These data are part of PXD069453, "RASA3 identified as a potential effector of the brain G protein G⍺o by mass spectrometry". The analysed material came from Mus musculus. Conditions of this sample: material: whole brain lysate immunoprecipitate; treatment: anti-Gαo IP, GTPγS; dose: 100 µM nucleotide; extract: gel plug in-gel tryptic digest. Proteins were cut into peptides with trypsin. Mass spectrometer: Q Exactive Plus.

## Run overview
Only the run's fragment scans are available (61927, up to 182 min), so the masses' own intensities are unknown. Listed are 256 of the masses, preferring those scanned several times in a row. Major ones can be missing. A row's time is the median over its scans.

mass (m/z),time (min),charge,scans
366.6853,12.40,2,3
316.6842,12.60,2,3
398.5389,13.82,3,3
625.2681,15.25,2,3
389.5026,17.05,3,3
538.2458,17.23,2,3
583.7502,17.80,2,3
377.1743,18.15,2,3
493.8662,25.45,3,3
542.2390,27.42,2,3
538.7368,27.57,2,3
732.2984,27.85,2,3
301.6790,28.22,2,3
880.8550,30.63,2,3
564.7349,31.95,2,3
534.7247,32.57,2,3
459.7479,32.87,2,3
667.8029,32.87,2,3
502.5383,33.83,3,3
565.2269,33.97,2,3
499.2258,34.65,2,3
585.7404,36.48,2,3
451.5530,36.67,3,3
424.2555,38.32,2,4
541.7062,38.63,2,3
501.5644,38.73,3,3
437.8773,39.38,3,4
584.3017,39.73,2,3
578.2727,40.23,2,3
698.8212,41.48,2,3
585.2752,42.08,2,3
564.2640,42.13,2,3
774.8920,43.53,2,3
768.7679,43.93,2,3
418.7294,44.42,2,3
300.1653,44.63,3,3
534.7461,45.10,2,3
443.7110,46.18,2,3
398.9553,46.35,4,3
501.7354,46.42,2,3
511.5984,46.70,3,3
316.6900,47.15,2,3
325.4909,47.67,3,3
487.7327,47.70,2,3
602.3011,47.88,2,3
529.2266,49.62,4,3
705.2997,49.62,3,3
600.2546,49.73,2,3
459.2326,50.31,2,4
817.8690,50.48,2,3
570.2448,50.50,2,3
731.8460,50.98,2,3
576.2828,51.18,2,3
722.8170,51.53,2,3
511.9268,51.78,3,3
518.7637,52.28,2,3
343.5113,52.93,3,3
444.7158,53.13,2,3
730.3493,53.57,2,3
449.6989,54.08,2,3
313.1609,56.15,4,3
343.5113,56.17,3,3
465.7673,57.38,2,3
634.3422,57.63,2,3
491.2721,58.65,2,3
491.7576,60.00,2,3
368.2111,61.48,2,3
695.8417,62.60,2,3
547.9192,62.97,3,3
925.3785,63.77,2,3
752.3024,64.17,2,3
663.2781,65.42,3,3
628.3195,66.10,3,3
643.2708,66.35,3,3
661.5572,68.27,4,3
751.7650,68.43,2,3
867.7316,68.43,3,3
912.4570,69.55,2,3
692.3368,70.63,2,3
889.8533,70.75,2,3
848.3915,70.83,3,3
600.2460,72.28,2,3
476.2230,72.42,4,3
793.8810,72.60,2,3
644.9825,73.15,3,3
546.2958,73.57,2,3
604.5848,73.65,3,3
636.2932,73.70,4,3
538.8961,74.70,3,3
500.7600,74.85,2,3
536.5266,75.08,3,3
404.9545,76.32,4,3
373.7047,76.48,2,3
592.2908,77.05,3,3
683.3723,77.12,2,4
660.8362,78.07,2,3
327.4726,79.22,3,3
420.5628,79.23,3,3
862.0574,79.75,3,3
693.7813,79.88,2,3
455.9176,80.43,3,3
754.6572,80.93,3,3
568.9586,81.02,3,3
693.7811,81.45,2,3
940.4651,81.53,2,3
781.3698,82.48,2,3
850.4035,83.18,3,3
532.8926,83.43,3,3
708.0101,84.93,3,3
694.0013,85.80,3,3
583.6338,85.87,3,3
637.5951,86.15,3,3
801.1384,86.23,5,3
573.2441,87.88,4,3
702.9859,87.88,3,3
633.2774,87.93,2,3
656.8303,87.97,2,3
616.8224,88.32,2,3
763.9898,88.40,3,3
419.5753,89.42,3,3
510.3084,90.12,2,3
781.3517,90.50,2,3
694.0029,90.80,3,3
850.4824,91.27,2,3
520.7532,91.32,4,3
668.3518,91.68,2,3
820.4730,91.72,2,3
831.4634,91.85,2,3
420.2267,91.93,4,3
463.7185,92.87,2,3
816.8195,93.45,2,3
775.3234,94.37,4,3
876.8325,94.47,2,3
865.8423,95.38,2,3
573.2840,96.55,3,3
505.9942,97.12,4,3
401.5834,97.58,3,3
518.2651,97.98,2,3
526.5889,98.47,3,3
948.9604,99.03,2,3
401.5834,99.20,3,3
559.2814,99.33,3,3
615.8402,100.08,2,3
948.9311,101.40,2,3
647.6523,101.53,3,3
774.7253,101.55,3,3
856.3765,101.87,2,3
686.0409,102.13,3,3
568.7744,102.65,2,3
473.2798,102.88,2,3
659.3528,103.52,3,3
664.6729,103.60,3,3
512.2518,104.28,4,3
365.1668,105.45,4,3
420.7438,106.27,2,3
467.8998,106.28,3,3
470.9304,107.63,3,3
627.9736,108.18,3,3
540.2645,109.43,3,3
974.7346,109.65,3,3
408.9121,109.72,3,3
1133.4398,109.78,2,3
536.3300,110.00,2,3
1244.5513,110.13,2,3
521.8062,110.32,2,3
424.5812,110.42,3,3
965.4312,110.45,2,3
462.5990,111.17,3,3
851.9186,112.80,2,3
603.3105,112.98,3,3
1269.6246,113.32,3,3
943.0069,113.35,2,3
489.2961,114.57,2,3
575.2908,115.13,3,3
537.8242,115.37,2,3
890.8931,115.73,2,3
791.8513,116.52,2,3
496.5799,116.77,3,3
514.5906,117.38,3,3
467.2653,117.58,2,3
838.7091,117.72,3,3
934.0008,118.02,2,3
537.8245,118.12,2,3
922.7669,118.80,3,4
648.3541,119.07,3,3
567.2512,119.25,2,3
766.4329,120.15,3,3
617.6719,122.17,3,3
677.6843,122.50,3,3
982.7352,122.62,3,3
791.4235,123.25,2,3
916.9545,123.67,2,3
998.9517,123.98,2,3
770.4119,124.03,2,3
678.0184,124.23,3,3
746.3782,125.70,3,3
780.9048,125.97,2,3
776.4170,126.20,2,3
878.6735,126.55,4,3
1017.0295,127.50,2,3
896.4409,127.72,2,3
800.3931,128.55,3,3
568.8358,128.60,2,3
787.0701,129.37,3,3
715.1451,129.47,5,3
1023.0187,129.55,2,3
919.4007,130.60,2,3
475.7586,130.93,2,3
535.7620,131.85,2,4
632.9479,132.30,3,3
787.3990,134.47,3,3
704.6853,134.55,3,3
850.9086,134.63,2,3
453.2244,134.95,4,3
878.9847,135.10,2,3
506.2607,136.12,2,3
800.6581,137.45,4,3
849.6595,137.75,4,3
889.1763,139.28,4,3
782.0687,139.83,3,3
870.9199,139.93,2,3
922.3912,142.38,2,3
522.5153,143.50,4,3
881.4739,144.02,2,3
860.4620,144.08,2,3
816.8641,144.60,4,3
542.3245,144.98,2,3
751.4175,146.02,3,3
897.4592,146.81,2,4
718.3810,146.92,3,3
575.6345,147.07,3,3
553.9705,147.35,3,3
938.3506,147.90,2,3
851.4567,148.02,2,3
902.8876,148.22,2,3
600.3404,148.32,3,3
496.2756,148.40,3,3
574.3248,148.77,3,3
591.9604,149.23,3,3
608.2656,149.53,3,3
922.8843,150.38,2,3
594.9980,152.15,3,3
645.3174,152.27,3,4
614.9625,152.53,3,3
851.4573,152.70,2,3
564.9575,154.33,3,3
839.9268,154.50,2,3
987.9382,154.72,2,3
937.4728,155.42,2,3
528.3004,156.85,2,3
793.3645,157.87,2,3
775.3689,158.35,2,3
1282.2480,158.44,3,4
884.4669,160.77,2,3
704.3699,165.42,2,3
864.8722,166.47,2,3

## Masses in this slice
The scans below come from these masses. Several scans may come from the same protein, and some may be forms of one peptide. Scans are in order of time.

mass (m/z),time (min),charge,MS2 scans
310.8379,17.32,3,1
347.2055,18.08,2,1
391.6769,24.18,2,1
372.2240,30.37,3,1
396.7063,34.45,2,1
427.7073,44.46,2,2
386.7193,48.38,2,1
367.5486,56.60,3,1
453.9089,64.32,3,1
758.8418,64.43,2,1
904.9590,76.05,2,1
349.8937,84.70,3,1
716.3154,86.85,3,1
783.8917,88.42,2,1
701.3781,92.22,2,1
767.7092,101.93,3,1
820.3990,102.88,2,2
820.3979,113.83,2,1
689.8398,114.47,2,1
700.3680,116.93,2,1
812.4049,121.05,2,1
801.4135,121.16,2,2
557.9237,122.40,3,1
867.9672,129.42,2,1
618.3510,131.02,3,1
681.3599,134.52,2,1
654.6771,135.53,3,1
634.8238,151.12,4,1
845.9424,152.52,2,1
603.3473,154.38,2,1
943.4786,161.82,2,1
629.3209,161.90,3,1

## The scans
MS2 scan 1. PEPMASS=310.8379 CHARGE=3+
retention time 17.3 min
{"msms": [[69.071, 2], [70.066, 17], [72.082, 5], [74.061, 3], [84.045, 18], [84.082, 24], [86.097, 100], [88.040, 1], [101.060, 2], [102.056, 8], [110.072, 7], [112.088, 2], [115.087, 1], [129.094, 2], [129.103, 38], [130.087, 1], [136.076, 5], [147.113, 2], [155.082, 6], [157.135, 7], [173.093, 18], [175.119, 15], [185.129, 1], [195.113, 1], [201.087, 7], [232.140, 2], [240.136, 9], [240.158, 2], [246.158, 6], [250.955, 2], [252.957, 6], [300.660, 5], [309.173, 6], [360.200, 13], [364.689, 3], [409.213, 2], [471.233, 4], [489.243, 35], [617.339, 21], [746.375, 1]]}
Labelled peaks:
* 175.119 = y1
* 246.158 = y2
* 360.200 = y3
* 489.243 = y4
* 617.339 = y5
* 309.173 = y5^2+
* 746.375 = y6
* 409.213 = y7^2+
* 185.129 = b2
* 471.233 = y4-H2O
* 300.660 = y5-NH3^2+
* 364.689 = y6-H2O^2+
* 157.135 = a2
* 173.093 = int(AE-CO)
* 201.087 = int(AE)
* 84.045 = Imm-E-H2O
* 84.082 = Imm-K-NH3
* 86.097 = Imm-L/I
* 102.056 = Imm-E
* 112.088 = Imm-R-NH3
Proposed peptide: LAEKENAR - 99%

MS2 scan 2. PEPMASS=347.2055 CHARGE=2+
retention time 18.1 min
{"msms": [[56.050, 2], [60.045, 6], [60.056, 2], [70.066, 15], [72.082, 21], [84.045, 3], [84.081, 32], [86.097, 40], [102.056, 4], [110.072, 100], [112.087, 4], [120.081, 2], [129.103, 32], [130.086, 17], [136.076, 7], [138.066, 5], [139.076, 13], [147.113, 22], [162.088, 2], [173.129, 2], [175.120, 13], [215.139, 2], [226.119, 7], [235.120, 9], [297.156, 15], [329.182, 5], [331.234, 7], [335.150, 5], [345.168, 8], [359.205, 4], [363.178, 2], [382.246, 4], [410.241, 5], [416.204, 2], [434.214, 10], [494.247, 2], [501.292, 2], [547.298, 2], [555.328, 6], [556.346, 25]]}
Labelled peaks:
* 147.113 = y1
* 226.119 = b3
* 297.156 = b4
* 434.214 = b5
* 547.298 = b6
* 129.103 = y1-H2O
* 130.086 = y1-NH3
* 416.204 = b5-H2O
* 70.066 = Imm-P
* 84.081 = Imm-K-NH3
* 86.097 = Imm-L/I
* 110.072 = Imm-H
Proposed peptide: GAPAHLK - 85% or none of these - 15%

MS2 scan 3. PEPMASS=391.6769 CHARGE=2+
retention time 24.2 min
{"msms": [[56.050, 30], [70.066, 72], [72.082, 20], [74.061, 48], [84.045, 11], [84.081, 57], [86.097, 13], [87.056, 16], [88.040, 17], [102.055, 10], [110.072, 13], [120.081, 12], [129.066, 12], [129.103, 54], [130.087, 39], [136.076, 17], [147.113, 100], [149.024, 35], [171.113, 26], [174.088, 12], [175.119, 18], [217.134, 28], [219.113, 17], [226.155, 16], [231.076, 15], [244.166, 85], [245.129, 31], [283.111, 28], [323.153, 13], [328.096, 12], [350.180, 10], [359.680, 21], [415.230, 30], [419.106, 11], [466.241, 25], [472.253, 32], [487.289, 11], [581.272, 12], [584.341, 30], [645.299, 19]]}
Labelled peaks:
* 175.119 = y1
* 466.241 = y4
* 581.272 = y5
* 87.056 = a1
* 174.088 = a2
* 88.040 = Imm-D
* 120.081 = Imm-F
Proposed peptide: NSDGSFR - 90%

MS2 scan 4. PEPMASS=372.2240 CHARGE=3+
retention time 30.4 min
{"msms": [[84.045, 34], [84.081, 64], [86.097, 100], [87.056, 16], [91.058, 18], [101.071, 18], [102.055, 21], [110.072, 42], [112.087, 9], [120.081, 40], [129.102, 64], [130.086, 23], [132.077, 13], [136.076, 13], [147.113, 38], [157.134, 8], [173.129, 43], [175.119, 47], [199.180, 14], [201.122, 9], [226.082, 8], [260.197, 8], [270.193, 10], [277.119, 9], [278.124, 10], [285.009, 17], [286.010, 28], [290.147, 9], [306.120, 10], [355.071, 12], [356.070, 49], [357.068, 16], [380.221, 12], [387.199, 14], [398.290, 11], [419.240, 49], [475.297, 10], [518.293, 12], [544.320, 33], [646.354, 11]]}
Labelled peaks:
* 147.113 = y1
* 270.193 = b2
* 398.290 = b3
* 129.102 = y1-H2O
* 130.086 = y1-NH3
* 84.045 = Imm-E-H2O
* 84.081 = Imm-K-NH3
* 86.097 = Imm-L/I
* 101.071 = Imm-Q
* 102.055 = Imm-E
* 112.087 = Imm-R-NH3
Proposed peptide: RLKEELAQK - 90%

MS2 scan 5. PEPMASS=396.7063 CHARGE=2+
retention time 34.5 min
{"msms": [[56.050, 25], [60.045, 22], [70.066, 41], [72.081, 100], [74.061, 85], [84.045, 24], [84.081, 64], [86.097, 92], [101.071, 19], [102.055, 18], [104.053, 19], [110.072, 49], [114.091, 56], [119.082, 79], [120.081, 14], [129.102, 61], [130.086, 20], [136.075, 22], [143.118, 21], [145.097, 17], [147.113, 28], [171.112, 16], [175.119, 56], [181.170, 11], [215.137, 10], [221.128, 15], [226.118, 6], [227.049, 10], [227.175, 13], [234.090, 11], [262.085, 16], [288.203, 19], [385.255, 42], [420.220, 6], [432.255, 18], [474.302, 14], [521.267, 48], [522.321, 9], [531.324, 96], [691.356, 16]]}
Labelled peaks:
* 175.119 = y1
* 288.203 = y2
* 474.302 = y4
* 531.324 = y5
* 691.356 = y6
* 262.085 = b2
* 74.061 = a1
* 234.090 = a2
* 60.045 = Imm-S
* 72.081 = Imm-V
* 86.097 = Imm-L/I
Proposed peptide: TC(cam)GSVLR - 99%

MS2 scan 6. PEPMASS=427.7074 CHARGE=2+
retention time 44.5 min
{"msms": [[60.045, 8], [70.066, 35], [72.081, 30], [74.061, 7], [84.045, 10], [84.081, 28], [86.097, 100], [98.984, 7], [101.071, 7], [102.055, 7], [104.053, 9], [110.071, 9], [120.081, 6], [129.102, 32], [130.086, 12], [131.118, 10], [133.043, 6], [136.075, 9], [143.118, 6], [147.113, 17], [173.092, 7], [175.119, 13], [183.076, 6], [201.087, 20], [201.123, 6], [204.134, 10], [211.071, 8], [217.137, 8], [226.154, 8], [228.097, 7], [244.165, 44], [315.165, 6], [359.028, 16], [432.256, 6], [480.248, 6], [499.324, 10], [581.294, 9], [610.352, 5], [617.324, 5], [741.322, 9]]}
Labelled peaks:
* 147.113 = y1
* 204.134 = y2
* 480.248 = y4
* 581.294 = y5
* 741.322 = y6
* 129.102 = y1-H2O
* 130.086 = y1-NH3
* 315.165 = y3-H2O
* 74.061 = Imm-T
* 84.045 = Imm-E-H2O
* 84.081 = Imm-K-NH3
* 86.097 = Imm-L/I
* 102.055 = Imm-E
* 120.081 = Imm-F
* 133.043 = Imm-C(cam)
Proposed peptide: IC(cam)TFEGK - 99%

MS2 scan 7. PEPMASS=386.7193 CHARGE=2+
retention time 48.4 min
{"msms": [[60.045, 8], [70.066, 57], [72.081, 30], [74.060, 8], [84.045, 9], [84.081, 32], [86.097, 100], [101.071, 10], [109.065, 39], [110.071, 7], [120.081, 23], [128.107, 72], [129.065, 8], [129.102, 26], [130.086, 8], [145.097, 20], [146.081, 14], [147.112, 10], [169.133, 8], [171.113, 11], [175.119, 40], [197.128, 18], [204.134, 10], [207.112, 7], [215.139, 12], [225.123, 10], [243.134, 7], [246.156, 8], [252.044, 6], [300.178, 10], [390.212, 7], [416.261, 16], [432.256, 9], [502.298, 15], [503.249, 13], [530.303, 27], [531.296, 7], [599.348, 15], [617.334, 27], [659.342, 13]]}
Labelled peaks:
* 175.119 = y1
* 246.156 = y2
* 531.296 = y5
* 171.113 = b2
* 72.081 = Imm-V
* 84.045 = Imm-E-H2O
Proposed peptide: AVAVEGAR - 50% or GLGELQR - 25% or none of these - 25%
More than one peptide fits the precursor and some of the fragments.

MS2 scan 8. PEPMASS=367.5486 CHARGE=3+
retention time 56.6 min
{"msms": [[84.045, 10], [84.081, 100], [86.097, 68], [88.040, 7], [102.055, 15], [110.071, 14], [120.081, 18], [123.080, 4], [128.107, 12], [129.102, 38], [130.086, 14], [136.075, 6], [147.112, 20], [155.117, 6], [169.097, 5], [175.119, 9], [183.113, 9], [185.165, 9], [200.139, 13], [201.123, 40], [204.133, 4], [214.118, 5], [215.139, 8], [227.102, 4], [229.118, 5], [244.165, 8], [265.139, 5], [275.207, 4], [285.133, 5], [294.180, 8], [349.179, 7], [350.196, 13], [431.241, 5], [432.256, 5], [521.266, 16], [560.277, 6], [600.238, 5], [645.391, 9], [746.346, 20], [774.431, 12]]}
Labelled peaks:
* 147.112 = y1
* 275.207 = y2
* 645.391 = y5
* 774.431 = y6
* 214.118 = b2
* 129.102 = y1-H2O
* 130.086 = y1-NH3
* 84.045 = Imm-E-H2O
* 84.081 = Imm-K-NH3
* 86.097 = Imm-L/I
* 102.055 = Imm-E
Proposed peptide: VNLEEQLKK - 99%

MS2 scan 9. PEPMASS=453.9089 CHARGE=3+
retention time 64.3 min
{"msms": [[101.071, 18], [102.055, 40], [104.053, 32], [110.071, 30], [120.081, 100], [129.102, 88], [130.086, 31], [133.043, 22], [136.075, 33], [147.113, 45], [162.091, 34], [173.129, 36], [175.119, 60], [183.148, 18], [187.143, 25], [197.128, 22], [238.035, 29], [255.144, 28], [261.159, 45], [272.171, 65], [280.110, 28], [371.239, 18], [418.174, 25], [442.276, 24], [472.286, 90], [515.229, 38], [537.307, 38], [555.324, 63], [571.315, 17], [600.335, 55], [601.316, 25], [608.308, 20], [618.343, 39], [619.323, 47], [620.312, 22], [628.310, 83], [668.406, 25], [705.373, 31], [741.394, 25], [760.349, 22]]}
Labelled peaks:
* 175.119 = y1
* 272.171 = y2
* 371.239 = y3
* 472.286 = y4
* 619.323 = y5
* 418.174 = b3
* 515.229 = b4
* 628.310 = b5
* 741.394 = b6
* 255.144 = y2-NH3
* 555.324 = y5-CH4SO
* 601.316 = y5-H2O
* 668.406 = y6-CH4SO
* 102.055 = Imm-E
* 104.053 = Imm-M
* 133.043 = Imm-C(cam)
Proposed peptide: KC(cam)EPIIM(ox)TVPR - 99%

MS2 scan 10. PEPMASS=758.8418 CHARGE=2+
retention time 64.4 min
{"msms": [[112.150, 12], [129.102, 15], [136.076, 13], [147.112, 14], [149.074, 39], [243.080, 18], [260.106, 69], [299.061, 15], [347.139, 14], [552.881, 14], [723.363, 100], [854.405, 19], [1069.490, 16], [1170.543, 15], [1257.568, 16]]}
Labelled peaks:
* 147.112 = y1
* 723.363 = y7
* 854.405 = y8
* 1069.490 = y11
* 1170.543 = y12
* 1257.568 = y13
* 260.106 = b2
* 347.139 = b3
* 129.102 = y1-H2O
* 243.080 = b2-NH3
Proposed peptide: MQSTGSAMPASSSFK - 90%

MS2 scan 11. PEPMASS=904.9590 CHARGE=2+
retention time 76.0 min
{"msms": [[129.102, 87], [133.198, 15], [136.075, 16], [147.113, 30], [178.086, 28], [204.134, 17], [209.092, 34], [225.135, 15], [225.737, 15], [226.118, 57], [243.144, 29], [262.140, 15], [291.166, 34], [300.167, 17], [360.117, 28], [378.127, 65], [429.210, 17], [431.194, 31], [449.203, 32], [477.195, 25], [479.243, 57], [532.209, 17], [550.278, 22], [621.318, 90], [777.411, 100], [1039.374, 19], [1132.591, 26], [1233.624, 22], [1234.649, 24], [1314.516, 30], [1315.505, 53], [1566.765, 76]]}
Labelled peaks:
* 147.113 = y1
* 204.134 = y2
* 291.166 = y3
* 479.243 = y5
* 550.278 = y6
* 621.318 = y7
* 777.411 = y9
* 1132.591 = y12
* 1233.624 = y13
* 1566.765 = y16
* 243.144 = b2
* 300.167 = b3
* 429.210 = b4
* 129.102 = y1-H2O
* 225.135 = b2-H2O
* 226.118 = b2-NH3
Proposed peptide: NKGEFTNLQGVAASTSGK - 99%

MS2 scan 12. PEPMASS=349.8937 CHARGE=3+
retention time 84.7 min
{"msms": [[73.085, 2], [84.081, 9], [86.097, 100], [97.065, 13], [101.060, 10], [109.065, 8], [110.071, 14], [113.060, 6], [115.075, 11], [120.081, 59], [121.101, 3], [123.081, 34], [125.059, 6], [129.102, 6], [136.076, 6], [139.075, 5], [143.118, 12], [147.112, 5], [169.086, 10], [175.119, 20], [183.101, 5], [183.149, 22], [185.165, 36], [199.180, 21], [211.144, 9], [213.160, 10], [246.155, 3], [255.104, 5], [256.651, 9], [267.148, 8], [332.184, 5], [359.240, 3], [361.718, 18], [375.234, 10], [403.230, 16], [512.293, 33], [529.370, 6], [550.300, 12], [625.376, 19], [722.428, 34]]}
Labelled peaks:
* 175.119 = y1
* 375.234 = y3
* 512.293 = y4
* 256.651 = y4^2+
* 625.376 = y5
* 722.428 = y6
* 361.718 = y6^2+
* 213.160 = b2
* 185.165 = a2
* 183.149 = int(IP-CO)
* 211.144 = int(IP)
* 86.097 = Imm-L/I
* 110.071 = Imm-H
Proposed peptide: VLIPLHTVR - 99%

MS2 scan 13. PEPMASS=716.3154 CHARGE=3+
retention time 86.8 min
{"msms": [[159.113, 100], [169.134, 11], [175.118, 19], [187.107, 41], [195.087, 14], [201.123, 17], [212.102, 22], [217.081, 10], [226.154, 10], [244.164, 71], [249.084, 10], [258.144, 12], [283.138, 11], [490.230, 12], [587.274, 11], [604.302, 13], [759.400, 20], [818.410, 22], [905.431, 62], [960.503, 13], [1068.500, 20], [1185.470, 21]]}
Labelled peaks:
* 244.164 = y2
* 490.230 = y4
* 818.410 = y7
* 905.431 = y8
* 1068.500 = y9
* 187.107 = b2
* 258.144 = b3
* 587.274 = b6
* 226.154 = y2-H2O
* 159.113 = a2
* 201.123 = int(SL)
* 217.081 = int(SE)
Proposed peptide: SVASNQSEM(ox)EYSSLQDMPK - 90%

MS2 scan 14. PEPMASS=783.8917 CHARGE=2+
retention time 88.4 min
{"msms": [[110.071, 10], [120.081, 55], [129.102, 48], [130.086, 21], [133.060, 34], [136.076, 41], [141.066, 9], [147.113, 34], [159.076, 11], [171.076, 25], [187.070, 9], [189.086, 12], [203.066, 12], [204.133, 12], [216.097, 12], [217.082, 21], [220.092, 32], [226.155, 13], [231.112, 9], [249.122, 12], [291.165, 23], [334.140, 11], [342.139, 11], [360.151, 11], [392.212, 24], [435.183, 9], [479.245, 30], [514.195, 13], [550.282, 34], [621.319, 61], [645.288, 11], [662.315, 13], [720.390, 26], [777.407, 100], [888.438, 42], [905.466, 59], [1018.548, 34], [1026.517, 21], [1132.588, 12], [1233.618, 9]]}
Against scan 11, the neutral mass is about 242.13 Da lighter. Shared peaks include scan 11's y1, y2, y3, y5, y6, y7, y9 and y12. Moved by the same mass: scan 11's b4 to 187.070 (b2 here).
Labelled peaks:
* 147.113 = y1
* 204.133 = y2
* 291.165 = y3
* 392.212 = y4
* 479.245 = y5
* 550.282 = y6
* 621.319 = y7
* 720.390 = y8
* 777.407 = y9
* 905.466 = y10
* 1018.548 = y11
* 1132.588 = y12
* 187.070 = b2
* 334.140 = b3
* 435.183 = b4
* 662.315 = b6
* 129.102 = y1-H2O
* 130.086 = y1-NH3
* 888.438 = y10-NH3
* 645.288 = b6-NH3
* 159.076 = a2
* 171.076 = int(ST-H2O)
* 189.086 = int(ST)
* 216.097 = int(TN)
* 231.112 = int(FT-H2O)
* 249.122 = int(FT)
* 120.081 = Imm-F
Proposed peptide: GEFTNLQGVAASTSGK - 99%

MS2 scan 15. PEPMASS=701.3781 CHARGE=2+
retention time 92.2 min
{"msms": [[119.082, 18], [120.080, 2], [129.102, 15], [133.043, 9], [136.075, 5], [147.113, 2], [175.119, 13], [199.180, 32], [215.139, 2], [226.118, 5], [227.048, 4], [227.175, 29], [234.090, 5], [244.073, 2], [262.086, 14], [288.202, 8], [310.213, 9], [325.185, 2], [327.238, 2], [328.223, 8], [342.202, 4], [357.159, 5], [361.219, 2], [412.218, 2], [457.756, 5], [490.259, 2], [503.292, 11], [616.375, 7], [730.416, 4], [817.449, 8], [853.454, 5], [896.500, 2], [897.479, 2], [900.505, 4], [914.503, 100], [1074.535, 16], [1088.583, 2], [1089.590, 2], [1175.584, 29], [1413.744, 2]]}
Labelled peaks:
* 175.119 = y1
* 288.202 = y2
* 503.292 = y5
* 616.375 = y6
* 730.416 = y7
* 817.449 = y8
* 914.503 = y9
* 457.756 = y9^2+
* 1074.535 = y10
* 1175.584 = y11
* 227.175 = b2
* 328.223 = b3
* 896.500 = y9-H2O
* 897.479 = y9-NH3
* 310.213 = b3-H2O
* 199.180 = a2
* 215.139 = int(LT)
* 234.090 = int(TC(cam)-CO)
* 244.073 = int(TC(cam)-H2O)
* 262.086 = int(TC(cam))
* 412.218 = int(PSNL)
* 133.043 = Imm-C(cam)
Proposed peptide: ILTC(cam)PSNLGTGLR - 99%

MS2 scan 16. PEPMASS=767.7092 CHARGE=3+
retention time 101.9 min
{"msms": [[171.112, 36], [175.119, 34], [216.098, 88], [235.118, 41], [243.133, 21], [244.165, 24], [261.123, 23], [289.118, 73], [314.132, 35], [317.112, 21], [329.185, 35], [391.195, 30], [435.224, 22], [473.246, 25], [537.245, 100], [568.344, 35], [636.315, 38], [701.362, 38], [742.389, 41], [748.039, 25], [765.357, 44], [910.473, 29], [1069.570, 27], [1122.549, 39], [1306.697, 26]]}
Labelled peaks:
* 175.119 = y1
* 537.245 = y4
* 636.315 = y5
* 765.357 = y6
* 216.098 = b2
* 329.185 = b3
* 742.389 = b6
* 910.473 = b8
* 1122.549 = b10
* 1306.697 = b12
* 473.246 = y4-CH4SO
* 701.362 = y6-CH4SO
* 235.118 = int(HP)
* 391.195 = int(NLY)
Proposed peptide: TNLYIHPAPDLATEEVSQM(ox)R - 99%

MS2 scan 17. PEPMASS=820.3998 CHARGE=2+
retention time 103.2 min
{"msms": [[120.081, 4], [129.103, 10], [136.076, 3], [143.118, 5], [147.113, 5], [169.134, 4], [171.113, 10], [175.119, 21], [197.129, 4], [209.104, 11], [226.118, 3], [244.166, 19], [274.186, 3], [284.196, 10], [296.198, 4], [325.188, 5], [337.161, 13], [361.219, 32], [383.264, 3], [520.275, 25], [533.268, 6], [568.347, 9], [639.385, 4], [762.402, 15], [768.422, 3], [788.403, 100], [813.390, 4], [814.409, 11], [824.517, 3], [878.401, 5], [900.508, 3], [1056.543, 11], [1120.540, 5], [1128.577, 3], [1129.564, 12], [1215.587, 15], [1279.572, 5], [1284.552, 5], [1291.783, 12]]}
Labelled peaks:
* 175.119 = y1
* 274.186 = y2
* 361.219 = y3
* 878.401 = y8
* 1120.540 = y10
* 171.113 = b2
* 284.196 = b3
* 383.264 = b4
* 520.275 = b5
* 762.402 = b7
* 1279.572 = b12
* 143.118 = a2
Proposed peptide: AVLVDLEP(ox)GTMDSVR and a sodium ion in place of a proton (+21.982 Da), position not fixed by the fragments - 55% or AVLVDLEPGTM(ox)DSVR with a sodium ion in place of a proton (+21.982 Da); the site is not settled - 30%
Positional isomers that this scan does not fully resolve.

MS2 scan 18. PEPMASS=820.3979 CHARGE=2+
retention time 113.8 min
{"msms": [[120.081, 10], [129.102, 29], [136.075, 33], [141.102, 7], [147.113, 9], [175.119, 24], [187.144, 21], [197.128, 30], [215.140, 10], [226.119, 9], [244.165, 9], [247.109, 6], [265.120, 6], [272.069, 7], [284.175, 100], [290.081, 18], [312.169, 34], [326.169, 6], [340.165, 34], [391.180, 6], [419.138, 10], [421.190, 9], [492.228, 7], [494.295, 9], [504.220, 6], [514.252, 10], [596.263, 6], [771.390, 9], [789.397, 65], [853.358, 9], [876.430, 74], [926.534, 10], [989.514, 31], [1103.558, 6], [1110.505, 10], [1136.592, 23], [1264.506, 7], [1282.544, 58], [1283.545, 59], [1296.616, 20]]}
Labelled peaks:
* 147.113 = y1
* 391.180 = y3
* 492.228 = y4
* 789.397 = y7
* 876.430 = y8
* 989.514 = y9
* 1136.592 = y10
* 1296.616 = y11
* 215.140 = b2
* 129.102 = y1-H2O
* 771.390 = y7-H2O
* 197.128 = b2-H2O
* 326.169 = b3-H2O
* 187.144 = a2
* 421.190 = int(C(cam)FL)
* 514.252 = int(PSLTD)
* 120.081 = Imm-F
Proposed peptide: LTEC(cam)FLSPSLTDEK - 99%

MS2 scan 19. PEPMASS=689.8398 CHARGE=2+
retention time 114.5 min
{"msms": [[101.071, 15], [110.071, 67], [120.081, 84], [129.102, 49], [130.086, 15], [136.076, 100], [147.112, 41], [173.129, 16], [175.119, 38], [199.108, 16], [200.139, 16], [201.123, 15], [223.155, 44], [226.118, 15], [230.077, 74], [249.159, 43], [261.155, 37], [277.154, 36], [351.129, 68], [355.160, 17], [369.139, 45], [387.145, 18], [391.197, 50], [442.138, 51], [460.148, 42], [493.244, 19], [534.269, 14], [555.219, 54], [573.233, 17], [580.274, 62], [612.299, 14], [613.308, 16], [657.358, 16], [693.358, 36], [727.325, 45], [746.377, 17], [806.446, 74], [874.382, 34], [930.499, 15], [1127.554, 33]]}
Labelled peaks:
* 147.112 = y1
* 261.155 = y2
* 493.244 = y4
* 580.274 = y5
* 693.358 = y6
* 806.446 = y7
* 460.148 = b4
* 573.233 = b5
* 129.102 = y1-H2O
* 130.086 = y1-NH3
* 442.138 = b4-H2O
* 555.219 = b5-H2O
* 101.071 = Imm-Q
Proposed peptide: (pyro)-QSC(cam)TILISTMNK - 99%

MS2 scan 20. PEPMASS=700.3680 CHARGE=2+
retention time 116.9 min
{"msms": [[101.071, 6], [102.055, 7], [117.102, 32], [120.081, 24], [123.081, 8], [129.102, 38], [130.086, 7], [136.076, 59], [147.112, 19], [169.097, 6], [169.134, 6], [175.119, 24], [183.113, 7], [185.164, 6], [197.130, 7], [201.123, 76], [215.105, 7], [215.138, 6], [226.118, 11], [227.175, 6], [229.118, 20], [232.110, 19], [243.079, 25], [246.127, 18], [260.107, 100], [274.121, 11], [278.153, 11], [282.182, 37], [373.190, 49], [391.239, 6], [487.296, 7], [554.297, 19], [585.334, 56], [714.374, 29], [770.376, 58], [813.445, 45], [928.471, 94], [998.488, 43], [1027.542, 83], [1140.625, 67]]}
Labelled peaks:
* 175.119 = y1
* 585.334 = y5
* 714.374 = y6
* 813.445 = y7
* 928.471 = y8
* 1027.542 = y9
* 1140.625 = y10
* 260.107 = b2
* 373.190 = b3
* 232.110 = a2
* 201.123 = int(VE-CO)
* 215.105 = int(VD)
* 229.118 = int(VE)
* 246.127 = int(C(cam)L-CO)
* 274.121 = int(C(cam)L)
* 102.055 = Imm-E
Proposed peptide: VC(cam)LVDVEPEALR - 99%

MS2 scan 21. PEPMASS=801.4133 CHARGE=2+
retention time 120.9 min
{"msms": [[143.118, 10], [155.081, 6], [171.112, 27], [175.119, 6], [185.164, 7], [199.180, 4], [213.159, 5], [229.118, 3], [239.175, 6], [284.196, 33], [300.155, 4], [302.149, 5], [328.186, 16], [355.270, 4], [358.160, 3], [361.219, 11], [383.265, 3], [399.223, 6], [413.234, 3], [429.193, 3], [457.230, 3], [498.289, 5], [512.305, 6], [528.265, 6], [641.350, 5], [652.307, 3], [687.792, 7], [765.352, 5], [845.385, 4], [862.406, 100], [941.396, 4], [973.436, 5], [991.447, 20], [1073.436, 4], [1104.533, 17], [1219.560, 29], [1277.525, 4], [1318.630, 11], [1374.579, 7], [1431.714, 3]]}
Labelled peaks:
* 175.119 = y1
* 361.219 = y3
* 765.352 = y7
* 862.406 = y8
* 991.447 = y9
* 1104.533 = y10
* 1219.560 = y11
* 1318.630 = y12
* 1431.714 = y13
* 171.112 = b2
* 284.196 = b3
* 383.265 = b4
* 498.289 = b5
* 845.385 = y8-NH3
* 973.436 = y9-H2O
* 143.118 = a2
* 355.270 = a4
* 155.081 = int(PG)
* 185.164 = int(VL-CO)
* 213.159 = int(VL)
* 229.118 = int(DL)
* 328.186 = int(LVD)
* 358.160 = int(DLE)
* 457.230 = int(VDLE)
Proposed peptide: AVLVDLEPGTMDSVR - 99%

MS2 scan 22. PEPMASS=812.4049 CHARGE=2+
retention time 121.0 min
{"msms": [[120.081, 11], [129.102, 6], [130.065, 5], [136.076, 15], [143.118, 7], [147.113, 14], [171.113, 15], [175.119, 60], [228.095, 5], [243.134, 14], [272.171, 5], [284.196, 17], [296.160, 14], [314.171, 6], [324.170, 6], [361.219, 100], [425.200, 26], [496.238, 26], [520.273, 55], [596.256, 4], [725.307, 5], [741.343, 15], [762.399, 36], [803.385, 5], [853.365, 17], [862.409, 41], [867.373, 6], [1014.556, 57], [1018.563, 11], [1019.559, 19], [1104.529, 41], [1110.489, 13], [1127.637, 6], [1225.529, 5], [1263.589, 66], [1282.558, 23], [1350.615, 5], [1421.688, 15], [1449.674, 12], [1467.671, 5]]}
Relative to scan 21, this peptide measures about 21.98 Da heavier. The peaks in common include scan 21's b2, b3, y1, y3, y8 and y10. Shifted by that mass: that scan's b5 to 520.273.
Labelled peaks:
* 175.119 = y1
* 361.219 = y3
* 862.409 = y8
* 1104.529 = y10
* 171.113 = b2
* 284.196 = b3
* 520.273 = b5
* 762.399 = b7
* 1263.589 = b12
* 1350.615 = b13
* 1449.674 = b14
* 143.118 = a2
* 1421.688 = a14
* 243.134 = int(LE)
Proposed peptide: AVLVDLEPGTMDSVR + a sodium ion in place of a proton (+21.982 Da) (site open) - 90%

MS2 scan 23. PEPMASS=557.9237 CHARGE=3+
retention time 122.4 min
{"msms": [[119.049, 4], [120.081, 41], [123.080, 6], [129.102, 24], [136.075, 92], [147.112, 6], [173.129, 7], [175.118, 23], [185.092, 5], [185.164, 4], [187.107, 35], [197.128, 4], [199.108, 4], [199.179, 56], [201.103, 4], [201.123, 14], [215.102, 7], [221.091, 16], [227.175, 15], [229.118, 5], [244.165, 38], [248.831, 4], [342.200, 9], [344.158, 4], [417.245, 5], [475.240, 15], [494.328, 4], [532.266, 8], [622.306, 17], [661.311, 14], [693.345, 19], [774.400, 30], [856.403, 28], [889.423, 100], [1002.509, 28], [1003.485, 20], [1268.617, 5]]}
Labelled peaks:
* 175.118 = y1
* 475.240 = y3
* 622.306 = y4
* 693.345 = y5
* 856.403 = y6
* 221.091 = b2
* 120.081 = Imm-F
* 136.075 = Imm-Y
Proposed peptide: YGSPTYFYAFYHR - 99%

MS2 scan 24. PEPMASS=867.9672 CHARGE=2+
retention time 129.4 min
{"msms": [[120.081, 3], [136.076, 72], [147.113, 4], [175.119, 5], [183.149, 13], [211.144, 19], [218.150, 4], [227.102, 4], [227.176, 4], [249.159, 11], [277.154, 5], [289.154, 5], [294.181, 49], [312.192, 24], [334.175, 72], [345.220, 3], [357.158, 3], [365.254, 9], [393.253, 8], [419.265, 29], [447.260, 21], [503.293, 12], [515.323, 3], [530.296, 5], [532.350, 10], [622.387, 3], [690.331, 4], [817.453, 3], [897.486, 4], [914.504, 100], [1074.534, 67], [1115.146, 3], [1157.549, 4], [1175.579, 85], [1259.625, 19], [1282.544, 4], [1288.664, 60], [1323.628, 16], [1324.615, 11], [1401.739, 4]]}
Relative to scan 15, the neutral mass is about 333.18 Da heavier. Recurring here: that scan's y1, y5, y8, y9, y10 and y11.
Labelled peaks:
* 175.119 = y1
* 345.220 = y3
* 503.293 = y5
* 817.453 = y8
* 914.504 = y9
* 1074.534 = y10
* 1175.579 = y11
* 1288.664 = y12
* 1401.739 = y13
* 334.175 = b3
* 447.260 = b4
* 419.265 = a4
* 227.176 = int(IL)
* 249.159 = int(YI-CO)
* 277.154 = int(YI)
* 136.076 = Imm-Y
Proposed peptide: LGYILTC(cam)PSNLGTGLR - 99%

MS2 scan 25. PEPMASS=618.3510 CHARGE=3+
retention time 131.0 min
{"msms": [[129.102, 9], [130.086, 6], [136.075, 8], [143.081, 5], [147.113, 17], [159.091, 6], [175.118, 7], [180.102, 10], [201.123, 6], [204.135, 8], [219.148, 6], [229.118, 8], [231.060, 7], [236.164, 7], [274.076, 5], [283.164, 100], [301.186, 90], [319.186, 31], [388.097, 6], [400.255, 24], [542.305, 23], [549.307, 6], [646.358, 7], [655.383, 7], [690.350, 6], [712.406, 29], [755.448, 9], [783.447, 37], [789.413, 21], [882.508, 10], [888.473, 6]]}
Labelled peaks:
* 147.113 = y1
* 204.135 = y2
* 301.186 = y3
* 400.255 = y4
* 542.305 = b6
* 655.383 = b7
* 712.406 = b8
* 783.447 = b9
* 882.508 = b10
* 129.102 = y1-H2O
* 130.086 = y1-NH3
* 755.448 = a9
* 201.123 = int(SL)
* 229.118 = int(VE)
Proposed peptide: RGSALGIGAVEESLIVPGK - 90%

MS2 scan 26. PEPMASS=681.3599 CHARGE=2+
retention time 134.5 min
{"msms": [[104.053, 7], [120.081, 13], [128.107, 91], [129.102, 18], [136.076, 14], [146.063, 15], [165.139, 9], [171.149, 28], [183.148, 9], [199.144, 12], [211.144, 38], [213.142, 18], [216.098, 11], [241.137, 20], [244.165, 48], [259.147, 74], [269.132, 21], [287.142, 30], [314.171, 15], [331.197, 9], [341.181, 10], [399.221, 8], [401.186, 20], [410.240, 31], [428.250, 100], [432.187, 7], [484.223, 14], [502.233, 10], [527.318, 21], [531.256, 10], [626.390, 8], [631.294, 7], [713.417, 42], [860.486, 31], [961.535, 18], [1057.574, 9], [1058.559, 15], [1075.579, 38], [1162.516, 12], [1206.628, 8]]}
Labelled peaks:
* 244.165 = y2
* 331.197 = y3
* 428.250 = y4
* 527.318 = y5
* 626.390 = y6
* 713.417 = y7
* 860.486 = y8
* 961.535 = y9
* 1075.579 = y10
* 1206.628 = y11
* 287.142 = b2
* 401.186 = b3
* 502.233 = b4
* 129.102 = y1-H2O
* 314.171 = y3-NH3
* 410.240 = y4-H2O
* 1057.574 = y10-H2O
* 1058.559 = y10-NH3
* 269.132 = b2-H2O
* 484.223 = b4-H2O
* 631.294 = b5-H2O
* 128.107 = a1
* 259.147 = a2
* 171.149 = int(VV-CO)
* 199.144 = int(VV)
* 216.098 = int(NT)
* 104.053 = Imm-M
* 120.081 = Imm-F
Proposed peptide: (ac)-IMNTFSVVPSPK - 80% or none of these - 20%

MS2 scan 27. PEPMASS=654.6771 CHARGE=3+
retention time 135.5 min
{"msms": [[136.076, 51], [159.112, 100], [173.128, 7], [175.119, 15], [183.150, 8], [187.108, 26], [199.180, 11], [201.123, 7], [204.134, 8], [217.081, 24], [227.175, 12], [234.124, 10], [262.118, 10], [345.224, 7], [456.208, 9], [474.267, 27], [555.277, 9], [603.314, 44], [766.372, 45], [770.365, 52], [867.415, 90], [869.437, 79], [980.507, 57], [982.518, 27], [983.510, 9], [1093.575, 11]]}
Labelled peaks:
* 175.119 = y1
* 345.224 = y3
* 474.267 = y4
* 603.314 = y5
* 766.372 = y6
* 867.415 = y7
* 980.507 = y8
* 555.277 = b6
* 770.365 = b8
* 869.437 = b9
* 982.518 = b10
* 199.180 = int(LL-CO)
* 217.081 = int(ES)
* 227.175 = int(LL)
* 456.208 = int(PTGAE)
* 136.076 = Imm-Y
Proposed peptide: VPTGAESQVLLTYEEVAR - 99%

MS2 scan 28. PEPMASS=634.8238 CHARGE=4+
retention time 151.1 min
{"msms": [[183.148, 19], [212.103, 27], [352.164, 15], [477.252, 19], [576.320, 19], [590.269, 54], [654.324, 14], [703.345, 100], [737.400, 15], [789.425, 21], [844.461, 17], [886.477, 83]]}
Labelled peaks:
* 477.252 = y4
* 576.320 = y5
* 789.425 = y7
* 886.477 = y8
* 590.269 = b5
* 703.345 = b6
* 654.324 = b17^3+
* 212.103 = int(PN)
* 352.164 = int(HDV)
Proposed peptide: THHDVIPISC(cam)LTEFPNVVQMAK - 90%

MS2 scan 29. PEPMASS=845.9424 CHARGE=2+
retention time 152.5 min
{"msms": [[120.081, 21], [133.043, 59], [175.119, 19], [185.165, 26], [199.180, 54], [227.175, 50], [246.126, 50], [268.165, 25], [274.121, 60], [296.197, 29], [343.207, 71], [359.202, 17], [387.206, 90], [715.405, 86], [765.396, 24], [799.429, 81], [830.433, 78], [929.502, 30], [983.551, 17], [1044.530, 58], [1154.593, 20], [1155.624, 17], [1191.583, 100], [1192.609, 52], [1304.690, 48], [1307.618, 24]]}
Labelled peaks:
* 175.119 = y1
* 343.207 = y3
* 715.405 = y7
* 830.433 = y8
* 929.502 = y9
* 1044.530 = y10
* 1191.583 = y11
* 1304.690 = y12
* 227.175 = b2
* 387.206 = b3
* 199.180 = a2
* 246.126 = int(LC(cam)-CO)
* 274.121 = int(LC(cam))
* 120.081 = Imm-F
* 133.043 = Imm-C(cam)
Proposed peptide: ILC(cam)LFDVDGTLTPAR - 99%

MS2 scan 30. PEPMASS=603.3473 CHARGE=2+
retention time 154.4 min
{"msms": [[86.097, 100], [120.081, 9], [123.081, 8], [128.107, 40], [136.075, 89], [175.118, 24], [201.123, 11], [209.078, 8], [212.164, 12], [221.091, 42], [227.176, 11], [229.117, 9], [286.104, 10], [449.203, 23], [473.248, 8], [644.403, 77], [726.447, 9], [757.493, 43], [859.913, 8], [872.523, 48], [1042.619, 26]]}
Labelled peaks:
* 175.118 = y1
* 644.403 = y6
* 757.493 = y7
* 872.523 = y8
* 1042.619 = y10
* 221.091 = b2
* 449.203 = b4
* 201.123 = int(SL)
* 227.176 = int(LL)
* 229.117 = int(LD)
* 86.097 = Imm-L/I
* 136.075 = Imm-Y
Proposed peptide: YGLDLGSLLVR - 99%

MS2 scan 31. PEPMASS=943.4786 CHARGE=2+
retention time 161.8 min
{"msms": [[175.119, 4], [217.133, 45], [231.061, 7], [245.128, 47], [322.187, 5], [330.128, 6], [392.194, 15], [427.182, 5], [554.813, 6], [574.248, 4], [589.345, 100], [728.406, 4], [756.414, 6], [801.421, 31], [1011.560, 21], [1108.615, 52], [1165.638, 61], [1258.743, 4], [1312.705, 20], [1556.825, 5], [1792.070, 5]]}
Labelled peaks:
* 175.119 = y1
* 322.187 = y2
* 589.345 = y5
* 801.421 = y7
* 1011.560 = y9
* 1108.615 = y10
* 554.813 = y10^2+
* 1165.638 = y11
* 1312.705 = y12
* 1556.825 = y14
* 231.061 = b2
* 330.128 = b3
* 427.182 = b4
* 574.248 = b5
* 217.133 = int(PF-CO)
* 245.128 = int(PF)
* 392.194 = int(PFF)
Proposed peptide: DDVPFFGPPLPDPAVFR - 99%

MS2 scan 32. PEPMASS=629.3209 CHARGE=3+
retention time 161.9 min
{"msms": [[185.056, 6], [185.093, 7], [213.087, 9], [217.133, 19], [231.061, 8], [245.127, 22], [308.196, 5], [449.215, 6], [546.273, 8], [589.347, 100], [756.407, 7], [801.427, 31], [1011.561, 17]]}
The same neutral mass as scan 31, at another charge and at about the same time. Recurring here: that scan's b2, y5, y7 and y9.
Labelled peaks:
* 589.347 = y5
* 801.427 = y7
* 1011.561 = y9
* 231.061 = b2
* 185.093 = int(PD-CO)
* 213.087 = int(PD)
* 217.133 = int(PF-CO)
* 245.127 = int(PF)
* 308.196 = int(PPL)
* 449.215 = int(PFFG)
* 546.273 = int(PFFGP)
Proposed peptide: DDVPFFGPPLPDPAVFR - 90%

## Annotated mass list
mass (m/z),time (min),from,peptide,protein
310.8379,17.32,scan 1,LAEKENAR,Pgm2l1
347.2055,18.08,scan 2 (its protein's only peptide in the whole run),GAPAHLK,Uncharacterized protein (Q3UTB4) (rests on one peptide)
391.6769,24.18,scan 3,NSDGSFR,Atp2b1
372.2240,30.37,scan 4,RLKEELAQK,Coro2b
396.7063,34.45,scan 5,TC(cam)GSVLR,Dgkh (or a close relative)
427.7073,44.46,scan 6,IC(cam)TFEGK,Epm2aip1
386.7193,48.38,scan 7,AVAVEGAR (uncertain),"Pmm1, if the peptide is right"
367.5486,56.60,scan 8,VNLEEQLKK,Rabep1
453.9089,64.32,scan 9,KC(cam)EPIIM(ox)TVPR,Coro1c (or a close relative)
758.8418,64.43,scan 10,MQSTGSAMPASSSFK,Cep170
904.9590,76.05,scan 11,NKGEFTNLQGVAASTSGK,Trim2
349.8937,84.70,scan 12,VLIPLHTVR,Ppp2r5e
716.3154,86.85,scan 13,SVASNQSEM(ox)EYSSLQDMPK,Ccar2
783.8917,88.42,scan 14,GEFTNLQGVAASTSGK,Trim2
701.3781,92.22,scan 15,ILTC(cam)PSNLGTGLR,Ckb (or a close relative)
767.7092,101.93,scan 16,TNLYIHPAPDLATEEVSQM(ox)R,Dgkh
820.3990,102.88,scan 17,AVLVDLEP(ox)GTMDSVR with a sodium ion in place of a proton (+21.982 Da) (unlocalised) (site uncertain),Tubb4b (or a close relative)
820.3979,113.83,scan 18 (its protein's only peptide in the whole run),LTEC(cam)FLSPSLTDEK,Pde10a (or a close relative) (rests on one peptide)
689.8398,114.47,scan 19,(pyro)-QSC(cam)TILISTMNK,Dctn1
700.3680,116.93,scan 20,VC(cam)LVDVEPEALR,Mpp3
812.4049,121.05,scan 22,AVLVDLEPGTMDSVR with a sodium ion in place of a proton (+21.982 Da) (unlocalised),Tubb4b (or a close relative)
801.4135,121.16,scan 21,AVLVDLEPGTMDSVR,Tubb4b (or a close relative)
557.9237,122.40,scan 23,YGSPTYFYAFYHR,Nlgn4l
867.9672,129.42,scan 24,LGYILTC(cam)PSNLGTGLR,Ckb (or a close relative)
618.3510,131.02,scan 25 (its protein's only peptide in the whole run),RGSALGIGAVEESLIVPGK,Rap1gap (rests on one peptide)
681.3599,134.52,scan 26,(ac)-IMNTFSVVPSPK (uncertain),"Tubb4b (or a close relative), if the peptide is right"
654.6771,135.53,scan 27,VPTGAESQVLLTYEEVAR,Mpp3
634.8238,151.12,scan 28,THHDVIPISC(cam)LTEFPNVVQMAK,Rap1gap
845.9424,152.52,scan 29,ILC(cam)LFDVDGTLTPAR,Pmm1
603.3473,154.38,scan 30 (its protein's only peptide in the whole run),YGLDLGSLLVR,Rgs12 (rests on one peptide)
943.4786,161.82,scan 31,DDVPFFGPPLPDPAVFR,Rap1gap
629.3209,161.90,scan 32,DDVPFFGPPLPDPAVFR,Rap1gap

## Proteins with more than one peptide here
- Scans 5 and 16: 2 peptides of Diacylglycerol kinase eta (Dgkh, D3YXJ0). These scans cover residues 264-270 and 966-985 of its 1211 residues. 1 of the peptides could also come from a close relative.
- Scans 11 and 14: 2 peptides of Tripartite motif-containing protein 2 (Trim2, Q9ESN6). These scans cover residues 482-499 of its 744 residues.
- Scans 15 and 24: 2 peptides of Creatine kinase B-type (Ckb, Q04447). These scans cover residues 277-292 of its 381 residues. Each could also come from a close relative.
- Scans 20 and 27: 2 peptides of Membrane associated guanylate kinase-like protein (Mpp3, Q6XE40). These scans cover residues 359-376 and 478-489 of its 585 residues.
- Scans 28, 31 and 32: 2 peptides of Rap1 GTPase-activating protein 1 (Rap1gap, A2ALS5). These scans cover residues 137-158 and 340-356 of its 663 residues.